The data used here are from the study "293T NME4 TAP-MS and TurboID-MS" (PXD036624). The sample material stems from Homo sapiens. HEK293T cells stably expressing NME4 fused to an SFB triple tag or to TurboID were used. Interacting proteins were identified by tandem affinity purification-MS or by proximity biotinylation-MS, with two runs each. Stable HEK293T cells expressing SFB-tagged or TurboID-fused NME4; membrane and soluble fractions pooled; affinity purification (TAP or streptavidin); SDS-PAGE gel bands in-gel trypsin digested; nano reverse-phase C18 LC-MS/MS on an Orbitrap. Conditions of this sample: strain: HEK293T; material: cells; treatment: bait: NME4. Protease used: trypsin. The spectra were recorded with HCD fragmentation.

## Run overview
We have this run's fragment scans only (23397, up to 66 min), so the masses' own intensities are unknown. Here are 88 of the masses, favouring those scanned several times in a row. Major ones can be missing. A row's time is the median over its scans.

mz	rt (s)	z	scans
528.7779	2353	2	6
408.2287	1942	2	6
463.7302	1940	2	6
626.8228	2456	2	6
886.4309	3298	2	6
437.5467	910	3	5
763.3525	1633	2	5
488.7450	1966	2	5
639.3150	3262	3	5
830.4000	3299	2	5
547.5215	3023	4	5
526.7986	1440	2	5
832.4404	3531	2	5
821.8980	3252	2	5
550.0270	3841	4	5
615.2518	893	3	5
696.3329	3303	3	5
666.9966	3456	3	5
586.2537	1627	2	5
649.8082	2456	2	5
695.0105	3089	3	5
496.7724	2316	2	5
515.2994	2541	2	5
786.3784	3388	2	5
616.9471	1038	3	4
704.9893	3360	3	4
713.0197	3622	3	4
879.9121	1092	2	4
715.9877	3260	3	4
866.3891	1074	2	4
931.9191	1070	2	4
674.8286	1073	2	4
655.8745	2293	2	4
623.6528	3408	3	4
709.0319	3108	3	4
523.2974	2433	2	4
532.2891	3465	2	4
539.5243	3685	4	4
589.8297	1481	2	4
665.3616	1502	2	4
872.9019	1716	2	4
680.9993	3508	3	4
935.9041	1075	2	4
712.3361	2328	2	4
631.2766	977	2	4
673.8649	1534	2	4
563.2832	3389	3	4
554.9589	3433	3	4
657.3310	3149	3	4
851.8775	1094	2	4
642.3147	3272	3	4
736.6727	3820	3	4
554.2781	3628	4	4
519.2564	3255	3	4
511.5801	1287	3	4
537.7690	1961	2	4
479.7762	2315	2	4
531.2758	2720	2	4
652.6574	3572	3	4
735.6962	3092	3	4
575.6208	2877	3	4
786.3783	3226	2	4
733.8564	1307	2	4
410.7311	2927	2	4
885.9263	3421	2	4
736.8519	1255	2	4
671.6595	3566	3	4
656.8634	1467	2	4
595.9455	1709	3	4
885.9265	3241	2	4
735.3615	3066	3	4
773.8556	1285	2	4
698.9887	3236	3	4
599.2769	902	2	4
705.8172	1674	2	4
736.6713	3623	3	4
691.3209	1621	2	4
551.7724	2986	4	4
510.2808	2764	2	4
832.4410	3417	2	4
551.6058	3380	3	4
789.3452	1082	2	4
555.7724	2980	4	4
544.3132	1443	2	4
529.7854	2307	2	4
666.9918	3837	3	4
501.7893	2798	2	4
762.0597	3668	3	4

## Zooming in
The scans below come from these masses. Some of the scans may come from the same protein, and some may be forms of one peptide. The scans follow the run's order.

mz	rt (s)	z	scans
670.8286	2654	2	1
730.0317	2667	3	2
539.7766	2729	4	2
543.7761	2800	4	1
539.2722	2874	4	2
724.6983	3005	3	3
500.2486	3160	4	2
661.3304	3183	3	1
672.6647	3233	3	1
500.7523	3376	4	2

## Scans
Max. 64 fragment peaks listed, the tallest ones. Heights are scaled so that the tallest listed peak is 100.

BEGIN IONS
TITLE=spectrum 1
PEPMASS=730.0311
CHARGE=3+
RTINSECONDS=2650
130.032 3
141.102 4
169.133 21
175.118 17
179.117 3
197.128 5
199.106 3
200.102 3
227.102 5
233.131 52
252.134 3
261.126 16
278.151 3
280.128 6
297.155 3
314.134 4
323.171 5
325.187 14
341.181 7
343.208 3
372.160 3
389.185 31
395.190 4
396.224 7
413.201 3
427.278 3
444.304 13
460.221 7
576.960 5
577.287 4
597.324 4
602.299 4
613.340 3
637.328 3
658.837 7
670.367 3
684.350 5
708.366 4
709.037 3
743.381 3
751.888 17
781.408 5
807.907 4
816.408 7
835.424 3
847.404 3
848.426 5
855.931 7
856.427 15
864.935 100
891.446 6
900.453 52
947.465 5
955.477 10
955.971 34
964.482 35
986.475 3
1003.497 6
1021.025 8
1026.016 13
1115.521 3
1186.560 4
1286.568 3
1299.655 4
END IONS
Peaks accounted for:
175.118 → y1 +R
444.304 → y3 +LR
1003.497 → y7
602.299 → y9^2+ +AE
658.837 → y10^2+ +L
708.366 → y11^2+ +V
751.888 → y12^2+ +S
816.408 → y13^2+ +E
864.935 → y14^2+ +P
900.453 → y15^2+ +A
964.482 → y16^2+ +Q
1021.025 → y17^2+ +L
261.126 → b2 +M[Oxidation]L
389.185 → b3 +Q
460.221 → b4 +A
427.278 → y3-NH3
670.367 → y5-NH3
986.475 → y7-NH3
1115.521 → y8-NH3
1186.560 → y9-NH3
743.381 → y12-NH3^2+
855.931 → y14-H2O^2+
856.427 → y14-NH3^2+
891.446 → y15-H2O^2+
955.477 → y16-H2O^2+
955.971 → y16-NH3^2+
197.128 → b2-CH4SO
325.187 → b3-CH4SO
372.160 → b3-NH3
396.224 → b4-CH4SO
233.131 → a2
199.106 → internal-PE-CO
200.102 → internal-QA
227.102 → internal-PE
297.155 → internal-QAP
314.134 → internal-PES
413.201 → internal-PESV
597.324 → internal-PESVLA
Proposed peptide: M[Oxidation]LQAPESVLAEH[Oxidation]YQDLRR
Certainty: fair
Other candidates: n/a
From: Nucleoside diphosphate kinase, mitochondrial (NME4, O00746), if the peptide is right

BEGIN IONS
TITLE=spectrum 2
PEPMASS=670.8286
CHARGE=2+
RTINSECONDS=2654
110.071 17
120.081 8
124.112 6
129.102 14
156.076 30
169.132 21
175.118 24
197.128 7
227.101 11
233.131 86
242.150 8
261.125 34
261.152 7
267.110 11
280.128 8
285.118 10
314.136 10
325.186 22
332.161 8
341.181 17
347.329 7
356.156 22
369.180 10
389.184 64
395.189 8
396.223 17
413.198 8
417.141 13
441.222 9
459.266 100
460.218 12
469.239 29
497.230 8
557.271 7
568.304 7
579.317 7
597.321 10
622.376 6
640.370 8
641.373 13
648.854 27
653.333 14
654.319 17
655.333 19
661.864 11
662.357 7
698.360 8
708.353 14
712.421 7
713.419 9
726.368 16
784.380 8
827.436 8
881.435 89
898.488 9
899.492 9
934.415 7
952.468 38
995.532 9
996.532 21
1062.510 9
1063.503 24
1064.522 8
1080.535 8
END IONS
Peaks accounted for:
156.076 → y1 +H
285.118 → y2 +E
356.156 → y3 +A
469.239 → y4 +L
568.304 → y5 +V
655.333 → y6 +S
784.380 → y7 +E
881.435 → y8 +P
441.222 → y8^2+
952.468 → y9 +A
1080.535 → y10 +Q
261.125 → b2 +M[Oxidation]L
389.184 → b3 +Q
460.218 → b4 +A
557.271 → b5 +P
267.110 → y2-H2O
1062.510 → y10-H2O
1063.503 → y10-NH3
197.128 → b2-CH4SO
325.186 → b3-CH4SO
396.223 → b4-CH4SO
233.131 → a2
227.101 → internal-PE
242.150 → internal-LQ
314.136 → internal-PES
413.198 → internal-PESV
597.321 → internal-PESVLA
110.071 → immonium H
Proposed peptide: M[Oxidation]LQAPESVLAEH
Certainty: firm
Other candidates: n/a
From: Nucleoside diphosphate kinase, mitochondrial (NME4, O00746)

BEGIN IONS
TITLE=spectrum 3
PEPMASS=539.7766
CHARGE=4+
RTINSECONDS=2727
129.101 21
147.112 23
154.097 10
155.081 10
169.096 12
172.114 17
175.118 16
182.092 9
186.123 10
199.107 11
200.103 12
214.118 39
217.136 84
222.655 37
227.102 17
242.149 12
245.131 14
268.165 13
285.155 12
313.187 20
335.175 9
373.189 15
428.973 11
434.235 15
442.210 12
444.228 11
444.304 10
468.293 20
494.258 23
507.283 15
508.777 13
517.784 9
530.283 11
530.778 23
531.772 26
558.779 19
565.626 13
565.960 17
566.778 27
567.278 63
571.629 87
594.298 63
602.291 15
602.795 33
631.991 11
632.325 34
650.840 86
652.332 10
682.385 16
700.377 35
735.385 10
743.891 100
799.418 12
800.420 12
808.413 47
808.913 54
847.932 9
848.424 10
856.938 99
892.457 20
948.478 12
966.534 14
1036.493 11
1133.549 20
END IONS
Peaks accounted for:
175.118 → y1 +R
444.304 → y3 +LR
222.655 → y3^2+
494.258 → y7^2+
558.779 → y8^2+ +E
594.298 → y9^2+ +A
650.840 → y10^2+ +L
700.377 → y11^2+ +V
743.891 → y12^2+ +S
808.413 → y13^2+ +E
856.938 → y14^2+ +P
571.629 → y14^3+
892.457 → y15^2+ +A
245.131 → b2 +ML
373.189 → b3 +Q
444.228 → b4 +A
847.932 → y14-H2O^2+
848.424 → y14-NH3^2+
217.136 → a2
169.096 → internal-AP
199.107 → internal-PE-CO
200.103 → internal-QA
227.102 → internal-PE
242.149 → internal-LQ
313.187 → internal-LQA
808.913 → y13^2+ isotope
Proposed peptide: MLQAPESVLAEHYQDLRR
Certainty: firm
Other candidates: n/a
From: Nucleoside diphosphate kinase, mitochondrial (NME4, O00746)

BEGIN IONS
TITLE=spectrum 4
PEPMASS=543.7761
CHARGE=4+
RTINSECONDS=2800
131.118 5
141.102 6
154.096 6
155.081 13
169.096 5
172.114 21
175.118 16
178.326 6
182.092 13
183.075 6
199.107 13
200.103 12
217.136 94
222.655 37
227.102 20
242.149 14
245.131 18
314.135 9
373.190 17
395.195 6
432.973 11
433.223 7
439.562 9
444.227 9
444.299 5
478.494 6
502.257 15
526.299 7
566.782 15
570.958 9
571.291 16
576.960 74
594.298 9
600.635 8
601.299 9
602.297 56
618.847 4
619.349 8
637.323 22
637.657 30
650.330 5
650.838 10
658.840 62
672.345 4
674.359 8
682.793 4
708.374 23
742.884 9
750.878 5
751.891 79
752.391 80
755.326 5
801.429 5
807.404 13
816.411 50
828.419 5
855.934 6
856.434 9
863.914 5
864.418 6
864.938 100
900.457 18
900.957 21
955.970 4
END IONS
Against scan 3, this peptide measures about 16.00 Da heavier. The peaks in common include scan 3's b2, b3, b4, y1, y3 and y3^2+. Moved by the same mass, divided by the ion's charge: that scan's y7^2+ to 502.257, y8^2+ to 566.782, y9^2+ to 602.297, y10^2+ to 658.840, y11^2+ to 708.374.
Peaks accounted for:
175.118 → y1 +R
444.299 → y3 +LR
222.655 → y3^2+
502.257 → y7^2+
566.782 → y8^2+ +E
602.297 → y9^2+ +A
658.840 → y10^2+ +L
439.562 → y10^3+
708.374 → y11^2+ +V
751.891 → y12^2+ +S
816.411 → y13^2+ +E
864.938 → y14^2+ +P
576.960 → y14^3+
900.457 → y15^2+ +A
600.635 → y15^3+
245.131 → b2 +ML
373.190 → b3 +Q
444.227 → b4 +A
650.330 → y10-NH3^2+
742.884 → y12-H2O^2+
807.404 → y13-H2O^2+
855.934 → y14-H2O^2+
955.970 → y16-NH3^2+
217.136 → a2
141.102 → internal-AP-CO
169.096 → internal-AP
199.107 → internal-PE-CO
200.103 → internal-QA
227.102 → internal-PE
242.149 → internal-LQ
314.135 → internal-PES
752.391 → y12^2+ isotope
856.434 → y14-H2O^2+ isotope
900.957 → y15^2+ isotope
Proposed peptide: MLQAPESVLAEH[Oxidation]YQDLRR
Certainty: fair
Other candidates: n/a
From: Nucleoside diphosphate kinase, mitochondrial (NME4, O00746), if the peptide is right

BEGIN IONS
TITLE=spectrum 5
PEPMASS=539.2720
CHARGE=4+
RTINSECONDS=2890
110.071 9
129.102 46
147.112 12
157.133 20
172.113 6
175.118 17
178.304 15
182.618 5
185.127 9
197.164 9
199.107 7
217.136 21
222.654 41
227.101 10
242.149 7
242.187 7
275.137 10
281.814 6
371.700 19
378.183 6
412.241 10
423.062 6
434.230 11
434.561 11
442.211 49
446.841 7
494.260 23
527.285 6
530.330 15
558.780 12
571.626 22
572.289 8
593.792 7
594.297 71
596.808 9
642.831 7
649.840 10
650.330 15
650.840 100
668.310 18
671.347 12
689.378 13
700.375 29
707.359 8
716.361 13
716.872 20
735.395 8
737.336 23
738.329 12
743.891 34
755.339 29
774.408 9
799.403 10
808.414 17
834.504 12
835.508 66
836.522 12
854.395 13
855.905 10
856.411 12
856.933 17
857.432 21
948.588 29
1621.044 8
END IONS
Peaks accounted for: nothing assigned
Proposed peptide: no reliable match

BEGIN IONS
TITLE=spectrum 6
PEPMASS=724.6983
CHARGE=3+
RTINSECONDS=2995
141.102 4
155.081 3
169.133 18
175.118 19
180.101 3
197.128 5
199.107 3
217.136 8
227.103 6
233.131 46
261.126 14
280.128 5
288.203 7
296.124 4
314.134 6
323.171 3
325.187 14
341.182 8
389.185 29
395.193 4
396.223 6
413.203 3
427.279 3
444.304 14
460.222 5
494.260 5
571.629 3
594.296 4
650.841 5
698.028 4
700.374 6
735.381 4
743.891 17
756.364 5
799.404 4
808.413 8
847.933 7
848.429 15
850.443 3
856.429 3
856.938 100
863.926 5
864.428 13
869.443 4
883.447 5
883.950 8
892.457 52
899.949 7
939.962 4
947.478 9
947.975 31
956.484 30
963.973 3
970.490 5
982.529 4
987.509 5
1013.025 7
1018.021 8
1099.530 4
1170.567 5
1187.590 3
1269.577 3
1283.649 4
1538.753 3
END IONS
Compared with scan 3, the neutral mass is about 16.00 Da heavier. The peaks in common include scan 3's y7^2+, y9^2+, y10^2+, y11^2+, y12^2+, y13^2+, y14^2+ and y15^2+. Moved by the same mass: that scan's b2 to 261.126, b3 to 389.185, b4 to 460.222.
Peaks accounted for:
175.118 → y1 +R
444.304 → y3 +LR
987.509 → y7
494.260 → y7^2+
1187.590 → y9 +AE
594.296 → y9^2+
650.841 → y10^2+ +L
700.374 → y11^2+ +V
743.891 → y12^2+ +S
808.413 → y13^2+ +E
856.938 → y14^2+ +P
892.457 → y15^2+ +A
956.484 → y16^2+ +Q
1013.025 → y17^2+ +L
261.126 → b2 +M[Oxidation]L
389.185 → b3 +Q
460.222 → b4 +A
427.279 → y3-NH3
970.490 → y7-NH3
1099.530 → y8-NH3
1170.567 → y9-NH3
1283.649 → y10-NH3
735.381 → y12-NH3^2+
799.404 → y13-H2O^2+
847.933 → y14-H2O^2+
848.429 → y14-NH3^2+
883.447 → y15-H2O^2+
883.950 → y15-NH3^2+
947.478 → y16-H2O^2+
947.975 → y16-NH3^2+
197.128 → b2-CH4SO
325.187 → b3-CH4SO
396.223 → b4-CH4SO
233.131 → a2
199.107 → internal-PE-CO
227.103 → internal-PE
296.124 → internal-PES-H2O
314.134 → internal-PES
413.203 → internal-PESV
Proposed peptide: M[Oxidation]LQAPESVLAEHYQDLRR
Certainty: firm
Other candidates: n/a
From: Nucleoside diphosphate kinase, mitochondrial (NME4, O00746)

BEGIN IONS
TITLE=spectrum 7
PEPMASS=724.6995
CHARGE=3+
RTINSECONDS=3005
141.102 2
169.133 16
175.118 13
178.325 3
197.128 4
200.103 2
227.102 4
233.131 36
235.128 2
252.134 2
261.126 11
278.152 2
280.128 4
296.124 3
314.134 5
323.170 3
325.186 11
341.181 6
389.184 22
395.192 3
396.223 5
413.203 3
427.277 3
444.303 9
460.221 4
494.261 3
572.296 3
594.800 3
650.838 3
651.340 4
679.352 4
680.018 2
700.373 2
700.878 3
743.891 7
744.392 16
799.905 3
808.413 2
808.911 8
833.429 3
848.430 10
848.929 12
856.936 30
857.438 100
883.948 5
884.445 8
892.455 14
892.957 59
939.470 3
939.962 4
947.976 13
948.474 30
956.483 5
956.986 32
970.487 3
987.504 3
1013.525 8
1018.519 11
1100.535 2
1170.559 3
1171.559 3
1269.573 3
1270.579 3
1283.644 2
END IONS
The same precursor as scan 6 and at about the same time. Shared peaks include scan 6's y7^2+, y10^2+, y11^2+, y12^2+, y13^2+, y14^2+, y15^2+ and y16^2+.
Peaks accounted for:
175.118 → y1 +R
444.303 → y3 +LR
987.504 → y7
494.261 → y7^2+
650.838 → y10^2+ +LAE
700.373 → y11^2+ +V
743.891 → y12^2+ +S
808.413 → y13^2+ +E
856.936 → y14^2+ +P
892.455 → y15^2+ +A
956.483 → y16^2+ +Q
261.126 → b2 +M[Oxidation]L
389.184 → b3 +Q
460.221 → b4 +A
427.277 → y3-NH3
833.429 → y6-NH3
970.487 → y7-NH3
1170.559 → y9-NH3
1283.644 → y10-NH3
799.905 → y13-NH3^2+
848.430 → y14-NH3^2+
883.948 → y15-NH3^2+
947.976 → y16-NH3^2+
197.128 → b2-CH4SO
325.186 → b3-CH4SO
396.223 → b4-CH4SO
233.131 → a2
296.124 → internal-PES-H2O
314.134 → internal-PES
413.203 → internal-PESV
651.340 → y10^2+ isotope
700.878 → y11^2+ isotope
848.929 → y14-NH3^2+ isotope
884.445 → y15-NH3^2+ isotope
1171.559 → y9-NH3 isotope
Proposed peptide: M[Oxidation]LQAPESVLAEHYQDLRR
Certainty: firm
Other candidates: n/a
From: Nucleoside diphosphate kinase, mitochondrial (NME4, O00746)

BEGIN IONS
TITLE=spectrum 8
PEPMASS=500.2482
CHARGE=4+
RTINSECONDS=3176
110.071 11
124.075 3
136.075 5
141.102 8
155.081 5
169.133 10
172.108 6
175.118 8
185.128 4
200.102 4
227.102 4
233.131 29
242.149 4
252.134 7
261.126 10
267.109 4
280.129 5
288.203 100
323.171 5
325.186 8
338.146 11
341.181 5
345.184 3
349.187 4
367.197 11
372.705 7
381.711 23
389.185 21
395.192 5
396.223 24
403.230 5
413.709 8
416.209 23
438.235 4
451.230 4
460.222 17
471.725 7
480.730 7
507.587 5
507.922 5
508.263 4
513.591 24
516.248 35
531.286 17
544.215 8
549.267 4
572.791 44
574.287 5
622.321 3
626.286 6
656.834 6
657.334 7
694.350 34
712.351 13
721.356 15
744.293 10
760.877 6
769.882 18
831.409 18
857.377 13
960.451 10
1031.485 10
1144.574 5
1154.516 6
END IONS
Against scan 6, the neutral mass is about 174.11 Da lighter. Recurring here: scan 6's b2, b3, b4 and y1. Shifted by that mass, divided by the ion's charge: that scan's y12^2+ to 656.834 (y11^2+ here), y13^2+ to 721.356 (y12^2+ here), y14^2+ to 769.882 (y13^2+ here).
Peaks accounted for:
175.118 → y1 +R
288.203 → y2 +L
403.230 → y3 +D
531.286 → y4 +Q
694.350 → y5 +Y
831.409 → y6 +H
416.209 → y6^2+
960.451 → y7 +E
480.730 → y7^2+
1031.485 → y8 +A
516.248 → y8^2+
1144.574 → y9 +L
572.791 → y9^2+
622.321 → y10^2+ +V
656.834 → y11^2+ +S[Dehydrated]
721.356 → y12^2+ +E
769.882 → y13^2+ +P
513.591 → y13^3+
261.126 → b2 +M[Oxidation]L
389.185 → b3 +Q
460.222 → b4 +A
471.725 → y7-H2O^2+
712.351 → y12-H2O^2+
760.877 → y13-H2O^2+
325.186 → b3-CH4SO
396.223 → b4-CH4SO
233.131 → a2
172.108 → internal-QA-CO
185.128 → internal-LA
200.102 → internal-QA
227.102 → internal-PE
242.149 → internal-LQ
267.109 → internal-EH
338.146 → internal-AEH
395.192 → internal-PES[Dehydrated]V
451.230 → internal-LAEH
544.215 → internal-HYQD
110.071 → immonium H
136.075 → immonium Y
657.334 → y11^2+ isotope
Proposed peptide: M[Oxidation]LQAPES[Dehydrated]VLAEHYQDLR
Certainty: good
Other candidates: n/a
From: Nucleoside diphosphate kinase, mitochondrial (NME4, O00746)

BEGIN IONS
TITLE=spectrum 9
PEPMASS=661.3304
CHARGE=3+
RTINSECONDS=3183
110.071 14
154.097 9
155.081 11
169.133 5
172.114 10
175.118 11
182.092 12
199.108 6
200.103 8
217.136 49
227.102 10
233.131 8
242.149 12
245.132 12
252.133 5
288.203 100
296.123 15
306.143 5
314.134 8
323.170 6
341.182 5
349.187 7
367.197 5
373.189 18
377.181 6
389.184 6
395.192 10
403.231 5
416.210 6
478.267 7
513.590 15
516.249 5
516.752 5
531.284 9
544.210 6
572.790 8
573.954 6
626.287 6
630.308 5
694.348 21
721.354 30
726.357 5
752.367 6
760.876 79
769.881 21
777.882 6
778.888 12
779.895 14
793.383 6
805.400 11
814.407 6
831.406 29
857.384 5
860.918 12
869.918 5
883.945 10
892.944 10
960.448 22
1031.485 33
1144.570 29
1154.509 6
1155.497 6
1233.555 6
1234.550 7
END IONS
Compared with scan 8, the neutral mass is about 15.99 Da lighter. Shared peaks include that scan's y6^2+, y7, y8, y8^2+, y9, y9^2+, y12^2+ and y13^2+. Moved by the same mass: scan 8's b2 to 245.132, b3 to 373.189.
Peaks accounted for:
175.118 → y1 +R
288.203 → y2 +L
403.231 → y3 +D
531.284 → y4 +Q
694.348 → y5 +Y
831.406 → y6 +H
416.210 → y6^2+
960.448 → y7 +E
1031.485 → y8 +A
516.249 → y8^2+
1144.570 → y9 +L
572.790 → y9^2+
721.354 → y12^2+ +ES[Dehydrated]V
769.881 → y13^2+ +P
805.400 → y14^2+ +A
245.132 → b2 +ML
373.189 → b3 +Q
726.357 → b13^2+
760.876 → y13-H2O^2+
860.918 → y15-NH3^2+
217.136 → a2
199.108 → internal-PE-CO
200.103 → internal-QA
227.102 → internal-PE
242.149 → internal-LQ
296.123 → internal-PES[Dehydrated]
395.192 → internal-PES[Dehydrated]V
544.210 → internal-HYQD
110.071 → immonium H
516.752 → y8^2+ isotope
Proposed peptide: MLQAPES[Dehydrated]VLAEHYQDLR
Certainty: tentative
Other candidates: MLQAPE[Dehydrated]SVLAEHYQDLR (speculative)
From: Nucleoside diphosphate kinase, mitochondrial (NME4, O00746)

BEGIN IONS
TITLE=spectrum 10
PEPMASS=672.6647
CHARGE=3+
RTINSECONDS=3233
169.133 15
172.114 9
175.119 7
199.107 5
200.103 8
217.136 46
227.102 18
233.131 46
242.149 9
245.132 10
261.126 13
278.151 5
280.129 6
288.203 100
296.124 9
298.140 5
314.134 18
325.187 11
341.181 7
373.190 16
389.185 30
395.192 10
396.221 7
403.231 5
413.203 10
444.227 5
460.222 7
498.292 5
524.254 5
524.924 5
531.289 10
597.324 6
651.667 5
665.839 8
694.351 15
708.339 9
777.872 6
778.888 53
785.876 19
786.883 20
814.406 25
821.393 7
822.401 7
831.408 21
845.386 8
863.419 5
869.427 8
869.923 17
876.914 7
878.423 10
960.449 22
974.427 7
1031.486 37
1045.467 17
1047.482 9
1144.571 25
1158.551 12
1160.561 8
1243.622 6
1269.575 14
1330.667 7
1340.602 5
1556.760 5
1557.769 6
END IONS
Against scan 8, this peptide measures about 18.01 Da heavier. Shared peaks include scan 8's y2, y3, y4, y5, y6, y7, y8 and y9. Moved by the same mass, divided by the ion's charge: scan 8's y11^2+ to 665.839, y13^2+ to 778.888.
Peaks accounted for:
175.119 → y1 +R
288.203 → y2 +L
403.231 → y3 +D
531.289 → y4 +Q
694.351 → y5 +Y
831.408 → y6 +H
960.449 → y7 +E
1031.486 → y8 +A
1144.571 → y9 +L
1330.667 → y11 +SV
665.839 → y11^2+
1556.760 → y13 +PE
778.888 → y13^2+
814.406 → y14^2+ +A
261.126 → b2 +M[Oxidation]L
389.185 → b3 +Q
460.222 → b4 +A
869.427 → y15-H2O^2+
869.923 → y15-NH3^2+
325.187 → b3-CH4SO
396.221 → b4-CH4SO
233.131 → a2
199.107 → internal-PE-CO
200.103 → internal-QA
227.102 → internal-PE
242.149 → internal-LQ
280.129 → internal-APE-H2O
296.124 → internal-PES-H2O
298.140 → internal-APE
314.134 → internal-PES
413.203 → internal-PESV
597.324 → internal-PESVLA
1557.769 → y13 isotope
Proposed peptide: M[Oxidation]LQAPESVLAEHYQDLR
Certainty: firm
Other candidates: n/a
From: Nucleoside diphosphate kinase, mitochondrial (NME4, O00746)

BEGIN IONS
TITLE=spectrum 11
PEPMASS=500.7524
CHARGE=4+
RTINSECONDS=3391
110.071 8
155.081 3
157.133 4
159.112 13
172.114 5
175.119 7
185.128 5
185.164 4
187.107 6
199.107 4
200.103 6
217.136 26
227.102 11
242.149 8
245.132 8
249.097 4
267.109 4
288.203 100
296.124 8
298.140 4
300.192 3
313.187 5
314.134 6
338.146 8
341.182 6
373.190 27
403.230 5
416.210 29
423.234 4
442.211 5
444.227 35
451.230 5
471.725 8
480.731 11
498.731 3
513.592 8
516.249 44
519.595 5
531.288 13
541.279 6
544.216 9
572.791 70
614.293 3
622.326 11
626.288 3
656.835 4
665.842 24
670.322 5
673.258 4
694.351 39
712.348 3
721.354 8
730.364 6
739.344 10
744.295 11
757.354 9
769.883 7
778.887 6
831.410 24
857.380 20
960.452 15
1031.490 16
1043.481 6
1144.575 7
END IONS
Relative to scan 10, the neutral mass is about 15.99 Da lighter. Recurring here: scan 10's y4, y5, y6, y7, y8, y9, y11^2+ and y13^2+. Moved by the same mass: scan 10's b2 to 245.132, b3 to 373.190, b4 to 444.227.
Peaks accounted for:
175.119 → y1 +R
288.203 → y2 +L
403.230 → y3 +D
531.288 → y4 +Q
694.351 → y5 +Y
831.410 → y6 +H
416.210 → y6^2+
960.452 → y7 +E
480.731 → y7^2+
1031.490 → y8 +A
516.249 → y8^2+
1144.575 → y9 +L
572.791 → y9^2+
622.326 → y10^2+ +V
665.842 → y11^2+ +S
730.364 → y12^2+ +E
778.887 → y13^2+ +P
519.595 → y13^3+
245.132 → b2 +ML
373.190 → b3 +Q
444.227 → b4 +A
541.279 → b5 +P
670.322 → b6 +E
757.354 → b7 +S
471.725 → y7-H2O^2+
656.835 → y11-H2O^2+
721.354 → y12-H2O^2+
769.883 → y13-H2O^2+
739.344 → b7-H2O
217.136 → a2
157.133 → internal-LA-CO
159.112 → internal-SV-CO
185.128 → internal-LA
187.107 → internal-SV
199.107 → internal-PE-CO
200.103 → internal-QA
227.102 → internal-PE
242.149 → internal-LQ
249.097 → internal-EH-H2O
267.109 → internal-EH
296.124 → internal-PES-H2O
298.140 → internal-APE
300.192 → internal-SVL
313.187 → internal-LQA
314.134 → internal-PES
338.146 → internal-AEH
451.230 → internal-LAEH
544.216 → internal-HYQD
110.071 → immonium H
Proposed peptide: MLQAPESVLAEHYQDLR
Certainty: firm
Other candidates: n/a
From: Nucleoside diphosphate kinase, mitochondrial (NME4, O00746)

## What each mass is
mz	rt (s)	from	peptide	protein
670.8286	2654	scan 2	M[Oxidation]LQAPESVLAEH	NME4
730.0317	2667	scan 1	M[Oxidation]LQAPESVLAEH[Oxidation]YQDLRR (uncertain)	NME4, if the peptide is right
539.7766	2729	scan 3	MLQAPESVLAEHYQDLRR	NME4
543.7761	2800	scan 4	MLQAPESVLAEH[Oxidation]YQDLRR (uncertain)	NME4, if the peptide is right
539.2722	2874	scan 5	unlabelled	-
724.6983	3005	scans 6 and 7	M[Oxidation]LQAPESVLAEHYQDLRR	NME4
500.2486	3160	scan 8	M[Oxidation]LQAPES[Dehydrated]VLAEHYQDLR	NME4
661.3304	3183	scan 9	MLQAPES[Dehydrated]VLAEHYQDLR (site uncertain)	NME4
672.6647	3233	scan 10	M[Oxidation]LQAPESVLAEHYQDLR	NME4
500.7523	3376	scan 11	MLQAPESVLAEHYQDLR	NME4

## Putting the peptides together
- Scans 2, 3, 6, 7, 8, 9, 10 and 11: 3 peptides of Nucleoside diphosphate kinase, mitochondrial (NME4, O00746). These scans cover residues 73-90 of its 187 residues. Scans 1 and 4 may belong here too.